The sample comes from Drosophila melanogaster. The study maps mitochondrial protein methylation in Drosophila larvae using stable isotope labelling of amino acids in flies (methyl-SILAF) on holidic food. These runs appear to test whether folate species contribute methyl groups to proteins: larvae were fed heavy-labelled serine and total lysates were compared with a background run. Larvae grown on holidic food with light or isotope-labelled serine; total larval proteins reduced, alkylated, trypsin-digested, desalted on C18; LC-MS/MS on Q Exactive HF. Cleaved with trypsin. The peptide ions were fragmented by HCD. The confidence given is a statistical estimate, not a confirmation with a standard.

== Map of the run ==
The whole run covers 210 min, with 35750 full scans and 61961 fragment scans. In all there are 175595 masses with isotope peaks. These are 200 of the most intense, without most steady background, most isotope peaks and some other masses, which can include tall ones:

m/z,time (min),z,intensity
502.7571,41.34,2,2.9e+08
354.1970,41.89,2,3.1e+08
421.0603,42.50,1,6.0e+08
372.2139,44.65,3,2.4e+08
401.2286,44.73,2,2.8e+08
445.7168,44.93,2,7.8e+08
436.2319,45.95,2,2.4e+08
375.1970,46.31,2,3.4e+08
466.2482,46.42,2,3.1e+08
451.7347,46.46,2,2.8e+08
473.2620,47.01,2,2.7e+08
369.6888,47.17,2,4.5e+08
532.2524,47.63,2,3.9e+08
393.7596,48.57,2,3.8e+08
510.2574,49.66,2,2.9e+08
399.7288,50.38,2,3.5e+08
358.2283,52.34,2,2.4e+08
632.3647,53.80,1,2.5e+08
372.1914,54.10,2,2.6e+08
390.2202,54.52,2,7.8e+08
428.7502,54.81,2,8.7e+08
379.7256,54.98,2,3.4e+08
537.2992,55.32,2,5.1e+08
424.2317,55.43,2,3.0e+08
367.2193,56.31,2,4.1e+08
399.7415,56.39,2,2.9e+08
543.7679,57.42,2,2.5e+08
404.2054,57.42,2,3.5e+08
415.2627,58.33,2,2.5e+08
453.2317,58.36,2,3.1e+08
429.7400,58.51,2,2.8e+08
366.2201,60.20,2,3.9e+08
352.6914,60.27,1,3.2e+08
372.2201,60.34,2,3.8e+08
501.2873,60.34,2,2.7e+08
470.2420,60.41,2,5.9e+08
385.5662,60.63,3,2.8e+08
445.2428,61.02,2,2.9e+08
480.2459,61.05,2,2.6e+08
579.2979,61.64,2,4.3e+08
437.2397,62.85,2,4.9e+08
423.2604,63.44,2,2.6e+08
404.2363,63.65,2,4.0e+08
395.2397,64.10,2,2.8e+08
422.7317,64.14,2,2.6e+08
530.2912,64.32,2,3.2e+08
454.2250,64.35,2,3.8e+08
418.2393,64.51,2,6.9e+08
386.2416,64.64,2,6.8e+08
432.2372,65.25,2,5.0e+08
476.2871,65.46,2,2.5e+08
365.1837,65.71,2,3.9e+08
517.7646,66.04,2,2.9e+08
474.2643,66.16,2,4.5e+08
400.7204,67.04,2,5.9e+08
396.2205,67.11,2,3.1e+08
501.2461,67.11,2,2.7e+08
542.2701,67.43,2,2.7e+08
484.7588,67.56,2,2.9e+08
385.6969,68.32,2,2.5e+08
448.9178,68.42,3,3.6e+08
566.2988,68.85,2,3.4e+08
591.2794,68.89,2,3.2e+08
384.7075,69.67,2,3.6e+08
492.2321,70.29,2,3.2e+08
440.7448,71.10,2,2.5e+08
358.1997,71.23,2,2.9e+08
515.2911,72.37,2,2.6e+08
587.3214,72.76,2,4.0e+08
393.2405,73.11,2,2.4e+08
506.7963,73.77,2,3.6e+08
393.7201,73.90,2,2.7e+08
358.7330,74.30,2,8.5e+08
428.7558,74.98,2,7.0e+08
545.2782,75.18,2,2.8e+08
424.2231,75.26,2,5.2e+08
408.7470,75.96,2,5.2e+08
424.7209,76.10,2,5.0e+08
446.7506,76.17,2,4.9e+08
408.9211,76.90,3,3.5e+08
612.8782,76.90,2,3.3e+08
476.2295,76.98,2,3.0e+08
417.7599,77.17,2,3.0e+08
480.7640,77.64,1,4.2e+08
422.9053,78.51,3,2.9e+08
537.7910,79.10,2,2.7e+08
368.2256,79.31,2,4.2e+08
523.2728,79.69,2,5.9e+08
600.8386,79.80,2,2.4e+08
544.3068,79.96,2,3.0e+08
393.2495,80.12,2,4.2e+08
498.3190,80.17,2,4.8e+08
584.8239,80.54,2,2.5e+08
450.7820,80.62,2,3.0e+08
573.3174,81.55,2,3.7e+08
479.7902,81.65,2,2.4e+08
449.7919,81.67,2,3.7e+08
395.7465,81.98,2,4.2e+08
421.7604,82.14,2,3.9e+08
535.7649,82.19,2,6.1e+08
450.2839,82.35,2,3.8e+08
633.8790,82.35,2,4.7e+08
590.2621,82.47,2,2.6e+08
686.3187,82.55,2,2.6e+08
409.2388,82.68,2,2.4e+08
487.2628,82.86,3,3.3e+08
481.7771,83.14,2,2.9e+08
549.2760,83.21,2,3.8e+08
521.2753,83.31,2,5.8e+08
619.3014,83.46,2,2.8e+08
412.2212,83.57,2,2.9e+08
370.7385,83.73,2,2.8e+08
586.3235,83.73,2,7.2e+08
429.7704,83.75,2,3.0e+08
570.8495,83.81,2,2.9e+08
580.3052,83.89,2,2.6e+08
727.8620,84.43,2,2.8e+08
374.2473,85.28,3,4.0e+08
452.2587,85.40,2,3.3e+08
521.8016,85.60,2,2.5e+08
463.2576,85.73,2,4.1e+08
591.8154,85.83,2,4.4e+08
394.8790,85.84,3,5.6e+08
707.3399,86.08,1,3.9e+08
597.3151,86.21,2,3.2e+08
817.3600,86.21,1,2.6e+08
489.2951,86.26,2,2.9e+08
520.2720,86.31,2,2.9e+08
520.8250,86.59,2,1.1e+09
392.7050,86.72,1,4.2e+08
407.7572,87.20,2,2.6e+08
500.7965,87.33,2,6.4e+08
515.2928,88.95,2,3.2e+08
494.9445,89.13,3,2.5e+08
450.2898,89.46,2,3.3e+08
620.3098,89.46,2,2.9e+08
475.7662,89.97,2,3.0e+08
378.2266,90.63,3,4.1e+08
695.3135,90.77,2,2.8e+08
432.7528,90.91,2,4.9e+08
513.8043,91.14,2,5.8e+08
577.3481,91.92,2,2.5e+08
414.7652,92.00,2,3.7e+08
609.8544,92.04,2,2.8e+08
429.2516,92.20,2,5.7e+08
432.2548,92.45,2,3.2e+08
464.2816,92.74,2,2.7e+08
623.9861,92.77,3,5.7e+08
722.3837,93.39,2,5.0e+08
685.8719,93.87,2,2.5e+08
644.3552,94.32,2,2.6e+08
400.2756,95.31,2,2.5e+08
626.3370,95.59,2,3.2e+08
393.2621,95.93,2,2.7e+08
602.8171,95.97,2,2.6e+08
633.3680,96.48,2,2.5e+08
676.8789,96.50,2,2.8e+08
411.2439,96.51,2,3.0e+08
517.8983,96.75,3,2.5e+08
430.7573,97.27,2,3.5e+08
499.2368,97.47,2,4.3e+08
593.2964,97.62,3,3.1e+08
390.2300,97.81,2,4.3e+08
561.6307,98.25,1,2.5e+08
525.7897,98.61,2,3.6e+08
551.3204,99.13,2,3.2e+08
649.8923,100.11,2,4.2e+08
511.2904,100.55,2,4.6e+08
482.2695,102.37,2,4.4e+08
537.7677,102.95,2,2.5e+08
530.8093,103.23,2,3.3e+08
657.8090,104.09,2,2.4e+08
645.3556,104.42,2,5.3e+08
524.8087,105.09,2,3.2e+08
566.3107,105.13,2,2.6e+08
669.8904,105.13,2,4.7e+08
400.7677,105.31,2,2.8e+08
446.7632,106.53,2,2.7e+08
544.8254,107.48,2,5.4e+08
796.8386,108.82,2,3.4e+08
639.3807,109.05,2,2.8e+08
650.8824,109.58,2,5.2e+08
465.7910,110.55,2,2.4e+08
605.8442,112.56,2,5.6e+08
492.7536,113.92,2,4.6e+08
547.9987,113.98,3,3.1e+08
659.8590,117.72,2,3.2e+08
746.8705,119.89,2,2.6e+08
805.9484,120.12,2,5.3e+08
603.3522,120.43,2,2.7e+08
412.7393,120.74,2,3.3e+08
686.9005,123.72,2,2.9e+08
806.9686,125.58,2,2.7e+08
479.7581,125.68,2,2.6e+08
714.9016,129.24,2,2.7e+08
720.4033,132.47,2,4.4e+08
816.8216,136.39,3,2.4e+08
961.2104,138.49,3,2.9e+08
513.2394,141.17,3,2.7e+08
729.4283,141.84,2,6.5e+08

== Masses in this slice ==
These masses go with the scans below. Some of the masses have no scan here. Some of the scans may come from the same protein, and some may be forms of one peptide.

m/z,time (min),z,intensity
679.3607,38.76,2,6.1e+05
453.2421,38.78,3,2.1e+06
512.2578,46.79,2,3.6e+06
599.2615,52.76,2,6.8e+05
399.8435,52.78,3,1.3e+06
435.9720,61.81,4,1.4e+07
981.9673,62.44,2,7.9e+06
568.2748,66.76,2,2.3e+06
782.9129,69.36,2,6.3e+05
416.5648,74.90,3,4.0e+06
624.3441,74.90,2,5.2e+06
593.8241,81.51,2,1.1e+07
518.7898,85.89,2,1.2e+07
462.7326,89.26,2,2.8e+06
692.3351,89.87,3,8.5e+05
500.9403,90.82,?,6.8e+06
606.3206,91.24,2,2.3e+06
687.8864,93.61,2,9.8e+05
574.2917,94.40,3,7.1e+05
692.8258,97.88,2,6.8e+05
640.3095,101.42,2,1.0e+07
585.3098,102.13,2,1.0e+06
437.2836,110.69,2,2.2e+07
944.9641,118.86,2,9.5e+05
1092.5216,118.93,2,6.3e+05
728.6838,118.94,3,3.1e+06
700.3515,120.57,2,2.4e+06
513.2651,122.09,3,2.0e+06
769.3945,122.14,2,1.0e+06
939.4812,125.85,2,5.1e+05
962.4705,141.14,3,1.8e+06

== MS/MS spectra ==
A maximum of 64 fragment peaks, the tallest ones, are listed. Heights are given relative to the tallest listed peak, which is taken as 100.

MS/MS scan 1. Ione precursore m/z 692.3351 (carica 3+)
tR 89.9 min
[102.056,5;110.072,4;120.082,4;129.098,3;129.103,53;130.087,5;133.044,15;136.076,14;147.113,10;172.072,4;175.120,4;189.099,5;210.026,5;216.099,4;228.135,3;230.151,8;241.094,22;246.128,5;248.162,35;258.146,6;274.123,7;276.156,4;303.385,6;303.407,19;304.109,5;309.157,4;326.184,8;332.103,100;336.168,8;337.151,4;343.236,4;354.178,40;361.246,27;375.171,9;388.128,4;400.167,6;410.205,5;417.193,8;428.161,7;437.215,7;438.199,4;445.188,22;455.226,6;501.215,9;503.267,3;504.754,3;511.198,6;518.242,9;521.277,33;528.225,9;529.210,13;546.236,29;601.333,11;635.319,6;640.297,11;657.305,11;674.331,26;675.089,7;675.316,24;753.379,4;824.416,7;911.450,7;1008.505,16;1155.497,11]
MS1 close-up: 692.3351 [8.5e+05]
Labelled peaks: 102.06 -> E immonium, 129.10 -> y1-H2O, 130.09 -> y1-NH3, 136.08 -> Y immonium, 147.11 -> y1, 258.15 -> y2-H2O, 276.16 -> y2, 504.75 -> y9^2, 640.30 -> y5, 753.38 -> y6, 824.42 -> y7, 911.45 -> y8, 1008.51 -> y9
Plausible peptides:
- GAINTTQSYEPSAISNYEK picked at isotope +2 | 85%
Source protein: Presequence protease, mitochondrial (CG3107, Q9V9E3)

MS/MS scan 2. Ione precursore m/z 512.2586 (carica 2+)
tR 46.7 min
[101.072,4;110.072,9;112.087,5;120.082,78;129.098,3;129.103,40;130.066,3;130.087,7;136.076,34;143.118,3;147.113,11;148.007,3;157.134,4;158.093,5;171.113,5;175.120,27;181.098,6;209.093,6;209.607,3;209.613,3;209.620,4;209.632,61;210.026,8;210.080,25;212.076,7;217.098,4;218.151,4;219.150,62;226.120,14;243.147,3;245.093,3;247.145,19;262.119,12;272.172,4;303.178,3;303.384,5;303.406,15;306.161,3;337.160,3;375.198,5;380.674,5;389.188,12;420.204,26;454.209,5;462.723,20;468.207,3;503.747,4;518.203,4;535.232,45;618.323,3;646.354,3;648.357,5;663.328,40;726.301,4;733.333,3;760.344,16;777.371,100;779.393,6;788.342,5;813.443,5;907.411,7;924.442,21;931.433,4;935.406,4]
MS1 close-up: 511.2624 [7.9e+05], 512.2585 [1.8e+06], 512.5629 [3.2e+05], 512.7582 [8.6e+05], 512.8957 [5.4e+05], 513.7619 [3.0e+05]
Labelled peaks: 112.09 -> R-NH3 immonium, 120.08 -> F immonium, 158.09 -> y1-NH3, 175.12 -> y1, 219.15 -> a2, 243.15 -> internal NK, 247.15 -> b2, 262.12 -> internal FN, 306.16 -> y2, 380.67 -> y6-NH3^2, 389.19 -> y6^2, 420.20 -> y3, 454.21 -> y7-NH3^2, 462.72 -> y7^2, 503.75 -> p-NH3^2, 518.20 -> y4-NH3, 535.23 -> y4, 663.33 -> y5, 760.34 -> y6-NH3, 777.37 -> y6, 907.41 -> y7-NH3, 924.44 -> y7
Plausible peptides:
- VFNKDNMR | 99%
Source protein: Presequence protease, mitochondrial (CG3107, Q9V9E3)

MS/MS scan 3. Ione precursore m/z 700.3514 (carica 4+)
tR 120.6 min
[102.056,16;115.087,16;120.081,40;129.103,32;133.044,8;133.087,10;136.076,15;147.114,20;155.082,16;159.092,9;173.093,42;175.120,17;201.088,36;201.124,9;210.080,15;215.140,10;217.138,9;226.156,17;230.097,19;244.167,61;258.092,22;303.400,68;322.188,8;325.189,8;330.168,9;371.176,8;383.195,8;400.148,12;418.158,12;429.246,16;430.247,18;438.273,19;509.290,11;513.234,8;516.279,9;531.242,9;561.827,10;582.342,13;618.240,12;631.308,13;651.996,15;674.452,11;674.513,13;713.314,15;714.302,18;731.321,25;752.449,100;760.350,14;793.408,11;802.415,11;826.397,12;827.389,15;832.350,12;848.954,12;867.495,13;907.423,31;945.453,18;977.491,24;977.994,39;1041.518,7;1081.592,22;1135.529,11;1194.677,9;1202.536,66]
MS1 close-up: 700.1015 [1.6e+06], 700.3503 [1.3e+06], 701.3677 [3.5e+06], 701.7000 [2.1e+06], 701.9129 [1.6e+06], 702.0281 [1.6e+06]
Labelled peaks: 102.06 -> E immonium, 129.10 -> y1-H2O, 133.04 -> C(cam) immonium, 147.11 -> y1, 159.09 -> W immonium, 173.09 -> a2, 201.09 -> b2, 226.16 -> y2-H2O, 244.17 -> y2, 330.17 -> internal TDL, 371.18 -> internal LPC(cam), 418.16 -> internal SNTD, 430.25 -> y3, 509.29 -> internal PPKW, 561.83 -> y9^2, 618.24 -> b6, 652.00 -> y16^3, 713.31 -> b7-H2O, 714.30 -> b7-NH3, 731.32 -> b7, 752.45 -> y6, 826.40 -> b8-H2O, 827.39 -> b8-NH3, 848.95 -> y14^2, 977.49 -> y16^2, 977.99 -> y16^2 M+1
Plausible peptides:
- AESNTDLLPC(cam)LTMNDVRDPPKWPK picked at isotope +1 | 90%
Source protein: Presequence protease, mitochondrial (CG3107, Q9V9E3)

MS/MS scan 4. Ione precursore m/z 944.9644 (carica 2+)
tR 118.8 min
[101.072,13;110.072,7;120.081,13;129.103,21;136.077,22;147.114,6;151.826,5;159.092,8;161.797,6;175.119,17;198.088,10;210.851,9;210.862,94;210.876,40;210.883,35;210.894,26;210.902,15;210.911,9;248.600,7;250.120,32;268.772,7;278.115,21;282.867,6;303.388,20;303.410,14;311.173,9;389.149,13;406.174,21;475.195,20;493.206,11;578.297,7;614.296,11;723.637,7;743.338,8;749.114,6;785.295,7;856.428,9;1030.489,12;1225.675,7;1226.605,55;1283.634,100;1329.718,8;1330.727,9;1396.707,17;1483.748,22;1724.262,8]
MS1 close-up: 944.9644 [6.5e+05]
Labelled peaks: 101.07 -> Q immonium, 120.08 -> F immonium, 136.08 -> Y immonium, 175.12 -> y1, 250.12 -> a2, 278.12 -> b2, 389.15 -> b3-NH3, 406.17 -> b3, 475.20 -> b4-H2O, 493.21 -> b4, 614.30 -> y4, 743.34 -> y5, 856.43 -> y6, 1030.49 -> y8, 1226.61 -> y10, 1283.63 -> y11, 1396.71 -> y12, 1483.75 -> y13
Plausible peptides:
- NYQSIGPVSSLEFYER | 99%
Source protein: Bleomycin hydrolase (Dmel\CG1440, X2JEJ0)

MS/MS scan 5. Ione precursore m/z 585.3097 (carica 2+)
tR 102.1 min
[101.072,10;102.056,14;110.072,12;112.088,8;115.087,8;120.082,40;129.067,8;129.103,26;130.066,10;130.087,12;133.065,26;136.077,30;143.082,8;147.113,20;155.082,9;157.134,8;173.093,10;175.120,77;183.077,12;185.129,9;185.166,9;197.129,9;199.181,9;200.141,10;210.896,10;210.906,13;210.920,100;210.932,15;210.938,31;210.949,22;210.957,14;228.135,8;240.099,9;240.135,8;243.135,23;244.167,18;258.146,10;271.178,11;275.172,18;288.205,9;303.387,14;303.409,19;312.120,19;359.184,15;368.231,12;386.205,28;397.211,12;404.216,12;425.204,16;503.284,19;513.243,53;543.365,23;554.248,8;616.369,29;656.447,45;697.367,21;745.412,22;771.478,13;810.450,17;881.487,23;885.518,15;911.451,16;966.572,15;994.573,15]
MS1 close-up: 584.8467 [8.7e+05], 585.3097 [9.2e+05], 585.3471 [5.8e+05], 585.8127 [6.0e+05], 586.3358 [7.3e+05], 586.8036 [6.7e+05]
Labelled peaks: 101.07 -> Q immonium, 102.06 -> E immonium, 129.10 -> y1-H2O, 130.09 -> y1-NH3, 147.11 -> y1, 155.08 -> a2, 183.08 -> b2, 258.15 -> y2-NH3, 275.17 -> y2, 312.12 -> b3, 386.21 -> y3-H2O, 397.21 -> a4, 404.22 -> y3, 425.20 -> b4, 503.28 -> y4, 554.25 -> b5, 616.37 -> y5, 745.41 -> y6
Plausible peptides:
- (pyro)-QAELELVEQK | 99%
Source protein: Presequence protease, mitochondrial (CG3107, Q9V9E3)

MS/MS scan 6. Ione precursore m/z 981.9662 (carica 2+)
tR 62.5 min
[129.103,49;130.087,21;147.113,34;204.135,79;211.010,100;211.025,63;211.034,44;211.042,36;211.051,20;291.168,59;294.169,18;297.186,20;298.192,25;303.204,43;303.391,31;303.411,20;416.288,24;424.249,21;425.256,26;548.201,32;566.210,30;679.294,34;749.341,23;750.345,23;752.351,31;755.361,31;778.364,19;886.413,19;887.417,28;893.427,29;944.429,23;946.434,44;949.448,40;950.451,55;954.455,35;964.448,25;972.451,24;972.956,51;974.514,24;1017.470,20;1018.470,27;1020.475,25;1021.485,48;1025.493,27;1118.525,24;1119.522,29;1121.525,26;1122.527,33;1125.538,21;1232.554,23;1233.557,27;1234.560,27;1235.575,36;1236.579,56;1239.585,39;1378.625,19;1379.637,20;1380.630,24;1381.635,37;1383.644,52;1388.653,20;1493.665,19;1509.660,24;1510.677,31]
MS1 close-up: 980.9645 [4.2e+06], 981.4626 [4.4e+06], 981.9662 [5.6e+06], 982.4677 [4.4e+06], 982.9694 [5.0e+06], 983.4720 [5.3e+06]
Labelled peaks: 129.10 -> y1-H2O, 130.09 -> y1-NH3, 147.11 -> y1, 204.14 -> y2, 291.17 -> y3, 749.34 -> y7, 750.35 -> y14-H2O^2, 886.41 -> y8, 949.45 -> b9, 972.96 -> p-H2O^2, 1388.65 -> y13
Plausible peptides:
- TSSGIEFNLAGHSNQESGK | 40%

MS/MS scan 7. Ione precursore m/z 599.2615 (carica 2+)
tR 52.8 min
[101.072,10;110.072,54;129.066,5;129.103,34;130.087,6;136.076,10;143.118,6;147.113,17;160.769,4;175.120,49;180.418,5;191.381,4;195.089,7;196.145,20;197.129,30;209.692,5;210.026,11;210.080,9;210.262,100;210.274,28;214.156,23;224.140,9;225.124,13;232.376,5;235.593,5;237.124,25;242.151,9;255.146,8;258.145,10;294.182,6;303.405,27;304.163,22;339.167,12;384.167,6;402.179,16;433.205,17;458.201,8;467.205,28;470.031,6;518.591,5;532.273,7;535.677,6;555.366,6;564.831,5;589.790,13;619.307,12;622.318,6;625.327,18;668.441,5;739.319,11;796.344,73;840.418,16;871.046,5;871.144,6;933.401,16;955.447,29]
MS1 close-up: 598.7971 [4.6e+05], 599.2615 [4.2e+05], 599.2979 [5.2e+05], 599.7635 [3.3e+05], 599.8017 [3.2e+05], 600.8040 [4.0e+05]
Labelled peaks: 101.07 -> Q immonium, 110.07 -> H immonium, 136.08 -> Y immonium, 175.12 -> y1, 237.12 -> a2, 304.16 -> y2, 384.17 -> b3-H2O, 402.18 -> b3, 458.20 -> y7-H2O^2, 467.21 -> y7^2, 739.32 -> y5, 796.34 -> y6, 933.40 -> y7
Plausible peptides:
- TYHGFQC(cam)ER | 99%
Source protein: Presequence protease, mitochondrial (CG3107, Q9V9E3)

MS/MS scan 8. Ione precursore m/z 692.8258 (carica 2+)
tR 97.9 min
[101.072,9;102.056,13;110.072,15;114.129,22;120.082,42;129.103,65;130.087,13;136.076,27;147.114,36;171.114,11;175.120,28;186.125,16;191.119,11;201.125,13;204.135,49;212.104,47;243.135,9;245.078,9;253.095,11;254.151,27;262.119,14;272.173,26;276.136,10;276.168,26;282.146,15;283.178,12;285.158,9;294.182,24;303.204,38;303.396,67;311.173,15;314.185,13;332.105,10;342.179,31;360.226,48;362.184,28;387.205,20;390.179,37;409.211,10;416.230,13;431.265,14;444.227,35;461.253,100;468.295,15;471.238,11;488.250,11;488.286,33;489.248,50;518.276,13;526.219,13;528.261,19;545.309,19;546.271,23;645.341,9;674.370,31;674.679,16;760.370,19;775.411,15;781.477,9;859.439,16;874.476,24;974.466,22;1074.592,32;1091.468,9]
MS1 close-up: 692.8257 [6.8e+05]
Labelled peaks: 101.07 -> Q immonium, 102.06 -> E immonium, 110.07 -> H immonium, 120.08 -> F immonium, 129.10 -> y1-H2O, 130.09 -> y1-NH3, 147.11 -> y1, 254.15 -> a3, 282.15 -> b3, 294.18 -> y2, 409.21 -> y3, 526.22 -> b5, 528.26 -> y4-H2O, 546.27 -> y4, 645.34 -> y5, 760.37 -> y6, 859.44 -> y7, 974.47 -> y8, 1091.47 -> b10
Plausible peptides:
- (pyro)-QGIEDVDVHDFK | 99%
Source protein: Bleomycin hydrolase (Dmel\CG1440, X2JEJ0)

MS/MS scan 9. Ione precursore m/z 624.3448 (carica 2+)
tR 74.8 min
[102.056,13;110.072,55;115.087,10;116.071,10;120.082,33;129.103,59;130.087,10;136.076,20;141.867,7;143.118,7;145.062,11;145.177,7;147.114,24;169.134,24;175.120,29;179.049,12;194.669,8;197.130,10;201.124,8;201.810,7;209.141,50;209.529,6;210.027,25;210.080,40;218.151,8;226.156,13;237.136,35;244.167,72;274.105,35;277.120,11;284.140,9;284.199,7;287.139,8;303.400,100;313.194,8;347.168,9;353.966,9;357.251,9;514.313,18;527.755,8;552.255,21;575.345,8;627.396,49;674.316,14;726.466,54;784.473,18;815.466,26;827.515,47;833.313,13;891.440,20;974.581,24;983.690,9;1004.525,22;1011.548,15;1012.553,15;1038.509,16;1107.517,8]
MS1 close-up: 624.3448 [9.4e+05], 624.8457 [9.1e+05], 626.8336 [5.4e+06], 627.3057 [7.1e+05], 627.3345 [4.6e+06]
Labelled peaks: 102.06 -> E immonium, 110.07 -> H immonium, 129.10 -> y1-H2O, 130.09 -> y1-NH3, 147.11 -> y1, 209.14 -> a2, 226.16 -> y2-H2O, 237.14 -> b2, 244.17 -> y2, 357.25 -> y3, 552.26 -> b6, 891.44 -> b9, 1004.53 -> b10, 1011.55 -> y10, 1012.55 -> y10 M+1
Plausible peptides:
- HVSGGNPLEIPK | 90%
Source protein: Presequence protease, mitochondrial (CG3107, Q9V9E3)

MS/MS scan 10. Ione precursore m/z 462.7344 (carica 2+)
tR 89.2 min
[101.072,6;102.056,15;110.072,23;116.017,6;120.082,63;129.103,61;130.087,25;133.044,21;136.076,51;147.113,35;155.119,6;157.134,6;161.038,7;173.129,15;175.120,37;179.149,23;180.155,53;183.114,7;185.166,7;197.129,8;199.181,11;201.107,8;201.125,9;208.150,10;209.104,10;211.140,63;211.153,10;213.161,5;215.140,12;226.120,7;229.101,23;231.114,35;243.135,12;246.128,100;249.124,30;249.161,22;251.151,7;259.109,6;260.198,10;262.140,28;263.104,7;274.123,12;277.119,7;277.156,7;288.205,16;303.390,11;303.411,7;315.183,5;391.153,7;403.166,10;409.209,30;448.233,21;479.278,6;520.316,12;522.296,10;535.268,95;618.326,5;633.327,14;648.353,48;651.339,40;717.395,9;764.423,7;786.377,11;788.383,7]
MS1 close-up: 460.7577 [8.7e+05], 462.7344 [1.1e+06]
Labelled peaks: 102.06 -> E immonium, 120.08 -> F immonium, 129.10 -> y1-H2O, 130.09 -> y1-NH3, 133.04 -> a1, 147.11 -> y1, 246.13 -> a2, 262.14 -> y2, 274.12 -> b2, 403.17 -> b3, 409.21 -> y3, 522.30 -> y4, 633.33 -> y5-H2O, 651.34 -> y5, 764.42 -> y6
Plausible peptides:
- C(cam)IEIFDK | 90%
Source protein: Presequence protease, mitochondrial (CG3107, Q9V9E3)

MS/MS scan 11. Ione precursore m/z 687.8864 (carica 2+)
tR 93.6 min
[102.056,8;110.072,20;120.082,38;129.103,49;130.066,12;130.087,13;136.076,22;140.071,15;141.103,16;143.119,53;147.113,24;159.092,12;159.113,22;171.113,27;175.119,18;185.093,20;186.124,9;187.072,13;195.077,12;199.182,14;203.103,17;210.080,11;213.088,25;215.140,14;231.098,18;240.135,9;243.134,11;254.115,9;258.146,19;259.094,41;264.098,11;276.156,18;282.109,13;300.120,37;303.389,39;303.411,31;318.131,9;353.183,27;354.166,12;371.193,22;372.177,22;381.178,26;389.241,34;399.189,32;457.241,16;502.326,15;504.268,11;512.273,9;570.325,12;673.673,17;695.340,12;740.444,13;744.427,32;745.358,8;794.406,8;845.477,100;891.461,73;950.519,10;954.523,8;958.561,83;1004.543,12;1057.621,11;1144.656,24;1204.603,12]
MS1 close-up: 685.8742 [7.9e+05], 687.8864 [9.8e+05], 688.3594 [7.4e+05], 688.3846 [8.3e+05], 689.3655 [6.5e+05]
Labelled peaks: 102.06 -> a1, 129.10 -> y1-H2O, 130.09 -> y1-NH3, 147.11 -> y1, 203.10 -> a2, 213.09 -> b2-H2O, 231.10 -> b2, 258.15 -> y2-H2O, 276.16 -> y2, 300.12 -> b3-H2O, 318.13 -> b3, 389.24 -> y3, 399.19 -> b4-H2O, 457.24 -> internal ITNQ, 502.33 -> y4, 512.27 -> b5-H2O, 744.43 -> y6, 845.48 -> y7, 958.56 -> y8, 1057.62 -> y9, 1144.66 -> y10
Plausible peptides:
- ETSVITNQLLEK | 90%
Source protein: Bleomycin hydrolase (Dmel\CG1440, X2JEJ0)

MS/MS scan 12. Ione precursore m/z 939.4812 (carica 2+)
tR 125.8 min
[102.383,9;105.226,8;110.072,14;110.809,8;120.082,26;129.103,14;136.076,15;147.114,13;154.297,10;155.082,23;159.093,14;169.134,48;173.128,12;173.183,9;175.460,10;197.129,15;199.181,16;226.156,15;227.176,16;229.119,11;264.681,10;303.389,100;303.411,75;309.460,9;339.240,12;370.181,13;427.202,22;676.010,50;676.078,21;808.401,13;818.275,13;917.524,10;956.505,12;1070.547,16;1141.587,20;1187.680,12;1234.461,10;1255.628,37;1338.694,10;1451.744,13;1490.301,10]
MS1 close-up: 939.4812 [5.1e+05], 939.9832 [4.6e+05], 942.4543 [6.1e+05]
Labelled peaks: 110.07 -> H immonium, 129.10 -> y1-H2O, 147.11 -> y1, 370.18 -> b3, 427.20 -> b4, 808.40 -> b8, 956.51 -> y8, 1070.55 -> y9, 1141.59 -> y10, 1255.63 -> y11, 1451.74 -> y13
Plausible peptides:
- C(pyrocam)ILGPVNANLELETSHK | 40%
Source protein: Presequence protease, mitochondrial (CG3107, Q9V9E3), if the peptide is right

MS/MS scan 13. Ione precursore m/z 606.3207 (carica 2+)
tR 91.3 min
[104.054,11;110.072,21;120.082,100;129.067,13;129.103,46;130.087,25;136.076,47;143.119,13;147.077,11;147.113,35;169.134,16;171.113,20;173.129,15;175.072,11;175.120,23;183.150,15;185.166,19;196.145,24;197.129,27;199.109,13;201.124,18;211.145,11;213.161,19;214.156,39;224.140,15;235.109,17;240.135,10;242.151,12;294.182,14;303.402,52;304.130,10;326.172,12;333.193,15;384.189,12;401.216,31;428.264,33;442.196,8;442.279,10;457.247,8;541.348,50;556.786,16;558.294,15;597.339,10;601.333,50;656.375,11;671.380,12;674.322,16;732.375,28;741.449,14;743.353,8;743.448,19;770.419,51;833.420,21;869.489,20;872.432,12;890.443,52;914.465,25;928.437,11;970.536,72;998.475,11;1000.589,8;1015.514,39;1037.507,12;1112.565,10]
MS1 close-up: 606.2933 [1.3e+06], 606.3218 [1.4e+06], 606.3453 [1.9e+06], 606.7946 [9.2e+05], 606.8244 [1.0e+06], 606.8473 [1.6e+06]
Labelled peaks: 120.08 -> F immonium, 129.10 -> y1-H2O, 130.09 -> y1-NH3, 136.08 -> Y immonium, 147.11 -> y1, 169.13 -> a2, 197.13 -> b2, 294.18 -> y2, 442.20 -> internal PTNE, 457.25 -> y3, 556.79 -> y9^2, 558.29 -> y4, 671.38 -> y5, 914.47 -> y7, 1015.51 -> y8, 1112.57 -> y9
Plausible peptides:
- VPTNEITYFK | 99%
Source protein: Presequence protease, mitochondrial (CG3107, Q9V9E3)

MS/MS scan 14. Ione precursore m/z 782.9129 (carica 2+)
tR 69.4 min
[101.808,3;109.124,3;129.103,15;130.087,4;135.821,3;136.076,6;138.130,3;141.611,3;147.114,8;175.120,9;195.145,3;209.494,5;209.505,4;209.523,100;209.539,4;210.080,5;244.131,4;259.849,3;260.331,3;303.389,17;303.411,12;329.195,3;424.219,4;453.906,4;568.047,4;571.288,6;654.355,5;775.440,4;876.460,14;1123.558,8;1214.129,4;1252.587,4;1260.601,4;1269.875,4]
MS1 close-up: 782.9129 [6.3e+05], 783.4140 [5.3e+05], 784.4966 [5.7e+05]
Labelled peaks: 129.10 -> y1-H2O, 130.09 -> y1-NH3, 136.08 -> Y immonium, 147.11 -> y1, 424.22 -> y3, 571.29 -> y4, 1123.56 -> y9, 1252.59 -> y10
Plausible peptides:
- KALETTNHVFNYK | 90%
Source protein: Bleomycin hydrolase (Dmel\CG1440, X2JEJ0)

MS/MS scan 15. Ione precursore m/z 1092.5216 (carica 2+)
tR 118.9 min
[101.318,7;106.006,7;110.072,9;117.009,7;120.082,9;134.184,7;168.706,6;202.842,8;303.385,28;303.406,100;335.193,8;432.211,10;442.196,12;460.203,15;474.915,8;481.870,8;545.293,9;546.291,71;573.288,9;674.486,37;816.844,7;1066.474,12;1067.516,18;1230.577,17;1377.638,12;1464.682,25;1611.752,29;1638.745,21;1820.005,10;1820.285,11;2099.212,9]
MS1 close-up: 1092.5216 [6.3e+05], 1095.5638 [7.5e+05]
Labelled peaks: 120.08 -> F immonium, 335.19 -> y3, 432.21 -> y4-NH3, 442.20 -> b5-H2O, 460.20 -> b5, 545.29 -> a6, 546.29 -> y5, 573.29 -> b6, 1067.52 -> y9, 1230.58 -> y10, 1377.64 -> y11, 1464.68 -> y12, 1611.75 -> y13, 1638.75 -> b14
Plausible peptides:
- ISSDGIFSFYSYRDPNSTK | 90%
Source protein: Presequence protease, mitochondrial (CG3107, Q9V9E3)

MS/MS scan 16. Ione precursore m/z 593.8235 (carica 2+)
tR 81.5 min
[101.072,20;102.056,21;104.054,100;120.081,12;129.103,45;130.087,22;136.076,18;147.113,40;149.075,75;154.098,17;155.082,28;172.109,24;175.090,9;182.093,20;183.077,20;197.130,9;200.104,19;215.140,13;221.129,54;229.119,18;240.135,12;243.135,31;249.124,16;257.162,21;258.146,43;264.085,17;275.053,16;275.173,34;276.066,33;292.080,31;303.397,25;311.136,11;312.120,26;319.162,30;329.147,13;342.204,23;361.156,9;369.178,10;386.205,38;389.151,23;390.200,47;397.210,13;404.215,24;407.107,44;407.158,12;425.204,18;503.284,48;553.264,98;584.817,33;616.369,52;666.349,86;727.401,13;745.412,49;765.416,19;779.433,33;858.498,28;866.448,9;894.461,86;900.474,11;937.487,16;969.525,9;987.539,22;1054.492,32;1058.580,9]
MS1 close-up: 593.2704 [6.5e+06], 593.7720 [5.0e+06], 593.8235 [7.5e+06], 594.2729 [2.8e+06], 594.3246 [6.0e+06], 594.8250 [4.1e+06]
Relative to scan 5, the neutral mass is about 17.03 Da heavier. Recurring here: that scan's y1, y2, y3, y4, y5 and y6. Shifted by that mass: that scan's b2 to 200.10, b3 to 329.15.
Labelled peaks: 101.07 -> a1, 102.06 -> E immonium, 129.10 -> y1-H2O, 130.09 -> y1-NH3, 147.11 -> y1, 172.11 -> a2, 182.09 -> b2-H2O, 183.08 -> b2-NH3, 200.10 -> b2, 215.14 -> internal EL-CO, 229.12 -> internal VE, 243.14 -> internal EL, 257.16 -> y2-H2O, 258.15 -> y2-NH3, 275.17 -> y2, 311.14 -> b3-H2O, 312.12 -> b3-NH3, 329.15 -> b3, 342.20 -> internal ELV, 386.21 -> y3-H2O, 404.22 -> y3, 425.20 -> b4-NH3, 503.28 -> y4, 553.26 -> b5-H2O, 584.82 -> p-H2O^2, 616.37 -> y5, 666.35 -> b6-H2O, 727.40 -> y6-H2O, 745.41 -> y6, 765.42 -> b7-H2O, 858.50 -> y7, 894.46 -> b8-H2O, 969.53 -> y8-H2O, 987.54 -> y8, 1058.58 -> y9
Plausible peptides:
- QAELELVEQK | 99%
Source protein: Presequence protease, mitochondrial (CG3107, Q9V9E3)

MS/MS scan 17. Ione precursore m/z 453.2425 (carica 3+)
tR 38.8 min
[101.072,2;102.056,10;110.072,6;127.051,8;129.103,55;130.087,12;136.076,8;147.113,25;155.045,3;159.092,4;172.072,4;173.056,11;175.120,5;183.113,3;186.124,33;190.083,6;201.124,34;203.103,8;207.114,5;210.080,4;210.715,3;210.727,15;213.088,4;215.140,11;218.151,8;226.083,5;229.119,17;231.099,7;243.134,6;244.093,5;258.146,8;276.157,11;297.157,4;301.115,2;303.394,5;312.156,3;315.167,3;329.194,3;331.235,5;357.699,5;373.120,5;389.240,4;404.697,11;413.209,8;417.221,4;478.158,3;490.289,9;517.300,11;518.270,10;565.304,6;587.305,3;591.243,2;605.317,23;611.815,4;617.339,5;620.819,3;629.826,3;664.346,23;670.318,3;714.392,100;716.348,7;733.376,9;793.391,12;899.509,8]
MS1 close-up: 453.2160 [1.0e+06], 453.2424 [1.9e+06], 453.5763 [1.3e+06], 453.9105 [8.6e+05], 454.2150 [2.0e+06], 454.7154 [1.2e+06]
Labelled peaks: 101.07 -> Q immonium, 102.06 -> E immonium, 175.12 -> y1, 201.12 -> a2, 229.12 -> b2, 297.16 -> internal EGK-H2O, 312.16 -> b3-H2O, 315.17 -> internal EGK, 357.70 -> y6^2, 417.22 -> y3, 518.27 -> y4, 565.30 -> y10^2, 617.34 -> y5, 620.82 -> y11-H2O^2, 629.83 -> y11^2, 714.39 -> y6, 899.51 -> y8
Plausible peptides:
- VETEGKPVTNQR | 99%
Source protein: Bleomycin hydrolase (Dmel\CG1440, X2JEJ0)

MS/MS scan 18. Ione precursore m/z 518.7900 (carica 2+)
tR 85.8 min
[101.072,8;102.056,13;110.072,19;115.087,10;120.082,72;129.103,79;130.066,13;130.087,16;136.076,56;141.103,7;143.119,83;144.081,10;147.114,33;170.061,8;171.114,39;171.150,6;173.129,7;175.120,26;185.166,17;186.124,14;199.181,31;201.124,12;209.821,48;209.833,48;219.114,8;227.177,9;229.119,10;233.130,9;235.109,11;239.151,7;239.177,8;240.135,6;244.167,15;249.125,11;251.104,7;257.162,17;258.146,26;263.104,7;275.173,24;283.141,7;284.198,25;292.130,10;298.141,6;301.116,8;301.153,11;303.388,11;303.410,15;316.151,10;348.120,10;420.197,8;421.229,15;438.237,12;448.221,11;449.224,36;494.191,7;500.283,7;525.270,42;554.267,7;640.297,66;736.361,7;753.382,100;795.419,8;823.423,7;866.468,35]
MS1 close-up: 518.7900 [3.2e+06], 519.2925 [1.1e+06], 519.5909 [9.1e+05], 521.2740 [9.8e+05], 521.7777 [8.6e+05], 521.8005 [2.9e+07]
Labelled peaks: 101.07 -> Q immonium, 129.10 -> y1-H2O, 130.09 -> y1-NH3, 136.08 -> Y immonium, 143.12 -> a2, 147.11 -> y1, 171.11 -> b2, 199.18 -> internal LI-CO, 201.12 -> internal LD-CO, 227.18 -> internal LI, 229.12 -> internal LD, 251.10 -> internal SY, 257.16 -> y2-H2O, 258.15 -> y2-NH3, 275.17 -> y2, 284.20 -> b3, 292.13 -> internal YQ, 298.14 -> internal LDS-H2O, 316.15 -> internal LDS, 438.24 -> y3, 494.19 -> internal DSYQ, 525.27 -> y4, 640.30 -> y5, 736.36 -> y6-NH3, 753.38 -> y6, 866.47 -> y7
Plausible peptides:
- GLILDSYQK | 99%
Source protein: Presequence protease, mitochondrial (CG3107, Q9V9E3)

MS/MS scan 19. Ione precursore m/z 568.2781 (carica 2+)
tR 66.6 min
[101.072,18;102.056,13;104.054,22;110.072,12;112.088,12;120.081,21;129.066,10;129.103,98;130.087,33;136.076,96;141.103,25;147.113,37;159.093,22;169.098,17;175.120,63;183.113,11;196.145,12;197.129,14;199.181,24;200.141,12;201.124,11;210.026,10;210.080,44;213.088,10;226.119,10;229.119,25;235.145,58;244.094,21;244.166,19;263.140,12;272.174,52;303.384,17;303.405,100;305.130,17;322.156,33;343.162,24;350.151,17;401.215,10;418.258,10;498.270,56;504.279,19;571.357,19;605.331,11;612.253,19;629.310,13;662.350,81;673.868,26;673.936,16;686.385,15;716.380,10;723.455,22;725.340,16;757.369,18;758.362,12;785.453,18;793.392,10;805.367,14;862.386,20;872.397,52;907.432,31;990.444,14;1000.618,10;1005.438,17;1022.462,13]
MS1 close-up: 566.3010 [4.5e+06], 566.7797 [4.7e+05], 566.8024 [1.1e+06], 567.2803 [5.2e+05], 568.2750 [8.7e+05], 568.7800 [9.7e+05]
Labelled peaks: 104.05 -> M immonium, 112.09 -> R-NH3 immonium, 175.12 -> y1, 201.12 -> a2, 229.12 -> b2, 343.16 -> b3, 504.28 -> y4, 605.33 -> y5, 662.35 -> y6, 793.39 -> y7, 907.43 -> y8, 1005.44 -> y9-NH3, 1022.46 -> y9
Plausible peptides:
- LDNMGTTIDR | 99%
Source protein: Presequence protease, mitochondrial (CG3107, Q9V9E3)

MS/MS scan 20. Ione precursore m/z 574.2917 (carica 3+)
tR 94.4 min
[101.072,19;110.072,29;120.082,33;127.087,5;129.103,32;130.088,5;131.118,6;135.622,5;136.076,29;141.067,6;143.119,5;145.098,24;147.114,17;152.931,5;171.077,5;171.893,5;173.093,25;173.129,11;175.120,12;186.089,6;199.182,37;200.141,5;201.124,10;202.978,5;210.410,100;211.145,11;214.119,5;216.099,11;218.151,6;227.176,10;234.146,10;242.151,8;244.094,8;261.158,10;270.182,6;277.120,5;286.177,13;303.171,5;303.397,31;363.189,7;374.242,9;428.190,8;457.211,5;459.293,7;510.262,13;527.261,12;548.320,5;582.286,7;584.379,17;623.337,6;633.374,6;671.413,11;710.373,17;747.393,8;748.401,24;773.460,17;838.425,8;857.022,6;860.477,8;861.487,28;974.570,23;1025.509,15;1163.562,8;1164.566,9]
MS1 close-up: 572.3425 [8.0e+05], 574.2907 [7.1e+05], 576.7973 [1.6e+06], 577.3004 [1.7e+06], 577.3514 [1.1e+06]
Labelled peaks: 101.07 -> Q immonium, 120.08 -> F immonium, 129.10 -> y1-H2O, 130.09 -> y1-NH3, 147.11 -> y1, 173.09 -> y3-H2O^2, 186.09 -> b2, 234.15 -> y2, 303.17 -> y5-H2O^2, 363.19 -> y3, 428.19 -> b4, 510.26 -> y4, 527.26 -> b5, 623.34 -> y5, 710.37 -> y6, 838.43 -> y7
Plausible peptides:
- ANQNVIDQQSLFESK | 99%
Source protein: Presequence protease, mitochondrial (CG3107, Q9V9E3)

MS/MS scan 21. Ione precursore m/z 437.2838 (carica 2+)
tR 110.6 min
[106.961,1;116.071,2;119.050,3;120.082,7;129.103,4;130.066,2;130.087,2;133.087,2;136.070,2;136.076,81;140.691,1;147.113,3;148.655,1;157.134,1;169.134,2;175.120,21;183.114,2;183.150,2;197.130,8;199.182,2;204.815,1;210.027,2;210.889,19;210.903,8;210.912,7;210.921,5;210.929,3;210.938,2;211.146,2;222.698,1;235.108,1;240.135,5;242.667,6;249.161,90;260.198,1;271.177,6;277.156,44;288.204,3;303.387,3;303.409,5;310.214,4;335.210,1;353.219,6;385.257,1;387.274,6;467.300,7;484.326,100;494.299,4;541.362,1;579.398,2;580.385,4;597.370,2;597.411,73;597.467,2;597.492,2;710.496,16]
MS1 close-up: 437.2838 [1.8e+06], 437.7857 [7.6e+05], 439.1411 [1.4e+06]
Labelled peaks: 136.08 -> Y immonium, 169.13 -> internal PV-CO, 175.12 -> y1, 183.15 -> internal LP-CO, 197.13 -> internal PV, 211.15 -> internal LP, 242.67 -> y4^2, 249.16 -> a2, 271.18 -> y2-NH3, 277.16 -> b2, 288.20 -> y2, 310.21 -> internal LPV, 387.27 -> y3, 467.30 -> y4-NH3, 484.33 -> y4, 580.39 -> y5-NH3, 597.41 -> y5, 710.50 -> y6
Plausible peptides:
- YLLPVIR | 99%
Source protein: Presequence protease, mitochondrial (CG3107, Q9V9E3)

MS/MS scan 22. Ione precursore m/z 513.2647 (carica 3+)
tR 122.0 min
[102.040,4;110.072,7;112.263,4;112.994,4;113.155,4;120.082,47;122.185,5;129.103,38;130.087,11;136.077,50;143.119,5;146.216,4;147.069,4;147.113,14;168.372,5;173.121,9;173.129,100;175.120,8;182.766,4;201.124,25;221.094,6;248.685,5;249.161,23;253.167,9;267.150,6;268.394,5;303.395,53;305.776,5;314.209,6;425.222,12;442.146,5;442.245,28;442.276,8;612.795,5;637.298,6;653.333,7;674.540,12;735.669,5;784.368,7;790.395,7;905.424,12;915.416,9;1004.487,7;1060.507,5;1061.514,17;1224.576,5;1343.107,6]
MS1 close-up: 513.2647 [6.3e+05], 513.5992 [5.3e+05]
Labelled peaks: 110.07 -> H immonium, 120.08 -> F immonium, 129.10 -> y1-H2O, 130.09 -> y1-NH3, 136.08 -> Y immonium, 147.11 -> y1, 173.13 -> a2, 201.12 -> b2, 221.09 -> internal YG, 314.21 -> b3, 425.22 -> y3, 612.80 -> y10^2, 653.33 -> y5, 790.40 -> y6, 905.42 -> y7, 1004.49 -> y8, 1061.51 -> y9, 1224.58 -> y10
Plausible peptides:
- SLLYGVDHIDFMK | 99%
Source protein: Presequence protease, mitochondrial (CG3107, Q9V9E3)

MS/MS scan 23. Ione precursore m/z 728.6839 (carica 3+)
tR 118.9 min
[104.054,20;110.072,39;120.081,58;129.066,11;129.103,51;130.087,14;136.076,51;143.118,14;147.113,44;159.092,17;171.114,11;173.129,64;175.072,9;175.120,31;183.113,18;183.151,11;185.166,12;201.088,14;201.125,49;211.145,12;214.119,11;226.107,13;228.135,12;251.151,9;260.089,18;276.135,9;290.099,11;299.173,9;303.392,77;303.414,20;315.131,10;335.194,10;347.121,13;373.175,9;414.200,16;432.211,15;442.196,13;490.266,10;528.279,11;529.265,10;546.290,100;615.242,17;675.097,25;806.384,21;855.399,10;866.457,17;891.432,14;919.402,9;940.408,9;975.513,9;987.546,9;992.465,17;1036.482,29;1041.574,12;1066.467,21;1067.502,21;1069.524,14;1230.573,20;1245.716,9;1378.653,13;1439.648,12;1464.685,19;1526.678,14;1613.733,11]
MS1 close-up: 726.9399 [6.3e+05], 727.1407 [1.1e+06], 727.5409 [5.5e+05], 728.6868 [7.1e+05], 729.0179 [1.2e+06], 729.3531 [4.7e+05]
Same neutral mass as scan 15, at another charge and at about the same time. The peaks in common include that scan's y3, y5, y9, y10 and y12.
Labelled peaks: 120.08 -> F immonium, 129.10 -> y1-H2O, 130.09 -> y1-NH3, 136.08 -> Y immonium, 143.12 -> internal GI-CO, 147.11 -> y1, 159.09 -> y3-H2O^2, 171.11 -> internal GI, 173.13 -> a2, 175.07 -> internal SS, 183.11 -> b2-H2O, 201.13 -> b2, 260.09 -> internal SDG, 290.10 -> internal SSD, 335.19 -> y3, 347.12 -> internal SSDG, 373.18 -> internal SDGI, 432.21 -> y4-NH3, 442.20 -> b5-H2O, 528.28 -> y5-H2O, 529.27 -> y5-NH3, 546.29 -> y5, 806.38 -> y13^2, 891.43 -> y15^2, 992.47 -> y17^2, 1067.50 -> y9, 1230.57 -> y10, 1464.69 -> y12
Plausible peptides:
- ISSDGIFSFYSYRDPNSTK | 99%
Source protein: Presequence protease, mitochondrial (CG3107, Q9V9E3)

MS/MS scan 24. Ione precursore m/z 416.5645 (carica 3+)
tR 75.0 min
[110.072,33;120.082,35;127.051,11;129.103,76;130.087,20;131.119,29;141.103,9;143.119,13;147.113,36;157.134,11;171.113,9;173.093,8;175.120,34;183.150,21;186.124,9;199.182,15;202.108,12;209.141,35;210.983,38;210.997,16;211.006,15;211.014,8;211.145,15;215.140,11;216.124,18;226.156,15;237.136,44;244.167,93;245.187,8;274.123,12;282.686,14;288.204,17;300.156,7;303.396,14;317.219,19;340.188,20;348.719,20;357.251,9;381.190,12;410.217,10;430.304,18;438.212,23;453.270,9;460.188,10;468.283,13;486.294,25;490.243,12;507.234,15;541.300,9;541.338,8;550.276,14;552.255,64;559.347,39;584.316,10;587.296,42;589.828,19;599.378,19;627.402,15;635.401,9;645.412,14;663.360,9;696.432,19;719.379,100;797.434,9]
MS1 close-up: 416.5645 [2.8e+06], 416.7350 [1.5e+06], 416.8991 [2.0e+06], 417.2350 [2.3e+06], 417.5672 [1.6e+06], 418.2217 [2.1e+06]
The same neutral mass as scan 9, in a different charge state and at about the same time. The peaks in common include scan 9's b2, b6, y1, y2 and y3.
Labelled peaks: 110.07 -> H immonium, 129.10 -> y1-H2O, 130.09 -> y1-NH3, 147.11 -> y1, 209.14 -> a2, 226.16 -> y2-H2O, 237.14 -> b2, 244.17 -> y2, 340.19 -> internal PLE, 348.72 -> y6^2, 357.25 -> y3, 381.19 -> b4, 410.22 -> a5, 438.21 -> b5, 453.27 -> internal PLEI, 468.28 -> y4-H2O, 486.29 -> y4, 552.26 -> b6, 599.38 -> y5, 696.43 -> y6
Plausible peptides:
- HVSGGNPLEIPK | 99%
Source protein: Presequence protease, mitochondrial (CG3107, Q9V9E3)
Likely also present: LC(cam)ELGIK/2 at m/z 416.74, with 274.12 -> b2, 317.22 -> y3, 430.30 -> y4, 559.35 -> y5, 719.38 -> y6

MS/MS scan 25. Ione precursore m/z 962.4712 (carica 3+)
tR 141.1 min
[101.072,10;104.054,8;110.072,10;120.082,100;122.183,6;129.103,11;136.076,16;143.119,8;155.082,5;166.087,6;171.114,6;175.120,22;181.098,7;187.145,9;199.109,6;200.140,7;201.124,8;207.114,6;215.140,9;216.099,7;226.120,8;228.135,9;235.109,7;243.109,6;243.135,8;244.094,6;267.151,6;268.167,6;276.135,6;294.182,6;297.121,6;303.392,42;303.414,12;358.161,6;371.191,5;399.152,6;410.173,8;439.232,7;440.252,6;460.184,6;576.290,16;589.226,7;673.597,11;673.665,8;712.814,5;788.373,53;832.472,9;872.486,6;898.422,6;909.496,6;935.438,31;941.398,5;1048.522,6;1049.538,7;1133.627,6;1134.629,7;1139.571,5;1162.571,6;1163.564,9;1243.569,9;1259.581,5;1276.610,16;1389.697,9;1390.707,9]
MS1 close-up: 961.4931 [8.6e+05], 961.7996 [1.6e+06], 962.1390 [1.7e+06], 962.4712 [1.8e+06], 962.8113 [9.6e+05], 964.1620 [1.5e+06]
Labelled peaks: 101.07 -> a2, 110.07 -> H immonium, 120.08 -> F immonium, 136.08 -> Y immonium, 175.12 -> y1, 200.14 -> internal QV-CO, 207.11 -> internal FS-CO, 216.10 -> internal SQ, 228.14 -> internal QV, 235.11 -> internal FS, 244.09 -> internal EN, 276.14 -> b3, 439.23 -> y3, 576.29 -> y4, 589.23 -> b6-NH3, 788.37 -> y6, 935.44 -> y7, 1048.52 -> y8, 1139.57 -> y19^2, 1162.57 -> y9, 1259.58 -> y10-NH3, 1276.61 -> y10, 1389.70 -> y11, 1390.71 -> y11 M+1
Plausible peptides:
- GAFSENAQVFSQN(deam)LLNNIFPDHTYR picked at isotope +2 | 50%
- GAFSENAQ(deam)VFSQNLLNNIFPDHTYR picked at isotope +2 | 10%
- GAFSENAQVFSQ(deam)NLLNNIFPDHTYR picked at isotope +2 | 10%
- GAFSEN(deam)AQVFSQNLLNNIFPDHTYR picked at isotope +2 | 5%
Source protein: Presequence protease, mitochondrial (CG3107, Q9V9E3)

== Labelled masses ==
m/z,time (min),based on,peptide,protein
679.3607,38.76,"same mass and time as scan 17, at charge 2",VETEGKPVTNQR,Bleomycin hydrolase (X2JEJ0)
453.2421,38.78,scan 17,VETEGKPVTNQR,Bleomycin hydrolase (X2JEJ0)
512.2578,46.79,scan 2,VFNKDNMR,CG3107
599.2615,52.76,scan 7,TYHGFQC(cam)ER,CG3107
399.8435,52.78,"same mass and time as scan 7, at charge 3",TYHGFQC(cam)ER,CG3107
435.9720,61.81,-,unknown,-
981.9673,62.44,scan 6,TSSGIEFNLAGHSNQESGK (only a guess),-
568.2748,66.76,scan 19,LDNMGTTIDR,CG3107
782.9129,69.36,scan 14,KALETTNHVFNYK,Bleomycin hydrolase (X2JEJ0)
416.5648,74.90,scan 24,HVSGGNPLEIPK,CG3107
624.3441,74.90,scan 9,HVSGGNPLEIPK,CG3107
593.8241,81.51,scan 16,QAELELVEQK,CG3107
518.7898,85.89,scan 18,GLILDSYQK,CG3107
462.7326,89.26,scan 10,C(cam)IEIFDK,CG3107
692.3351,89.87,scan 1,GAINTTQSYEPSAISNYEK picked at isotope +2,CG3107
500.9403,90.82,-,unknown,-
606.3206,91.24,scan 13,VPTNEITYFK,CG3107
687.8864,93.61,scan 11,ETSVITNQLLEK,Bleomycin hydrolase (X2JEJ0)
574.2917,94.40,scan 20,ANQNVIDQQSLFESK,CG3107
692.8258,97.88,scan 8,(pyro)-QGIEDVDVHDFK,Bleomycin hydrolase (X2JEJ0)
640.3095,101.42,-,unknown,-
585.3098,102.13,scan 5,(pyro)-QAELELVEQK,CG3107
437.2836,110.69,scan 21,YLLPVIR,CG3107
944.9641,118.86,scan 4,NYQSIGPVSSLEFYER,Bleomycin hydrolase (X2JEJ0)
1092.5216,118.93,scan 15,ISSDGIFSFYSYRDPNSTK,CG3107
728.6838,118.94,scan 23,ISSDGIFSFYSYRDPNSTK,CG3107
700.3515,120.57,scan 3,AESNTDLLPC(cam)LTMNDVRDPPKWPK picked at isotope +1,CG3107
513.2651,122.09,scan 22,SLLYGVDHIDFMK,CG3107
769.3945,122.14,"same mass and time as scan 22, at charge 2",SLLYGVDHIDFMK,CG3107
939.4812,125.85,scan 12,C(pyrocam)ILGPVNANLELETSHK (only a guess),"CG3107, if the peptide is right"
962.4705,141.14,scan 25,GAFSENAQVFSQN(deam)LLNNIFPDHTYR picked at isotope +2 (uncertain),CG3107

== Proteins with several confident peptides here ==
- Scans 1, 2, 3, 5, 7, 9, 10, 13, 15, 16, 18, 19, 20, 21, 22, 23, 24 and 25: 15 peptides of Presequence protease, mitochondrial (CG3107, Q9V9E3). These scans cover residues 69-77, 232-268, 340-349, 429-435, 541-550, 566-598, 614-623, 762-774, 796-822, 886-892, 904-922 and 936-950 of its 1034 residues. Scan 12 may belong here too.
- Scans 4, 8, 11, 14 and 17: 5 peptides of Bleomycin hydrolase (Dmel\CG1440, X2JEJ0). These scans cover residues 99-110, 141-165, 338-353 and 433-444 of its 551 residues.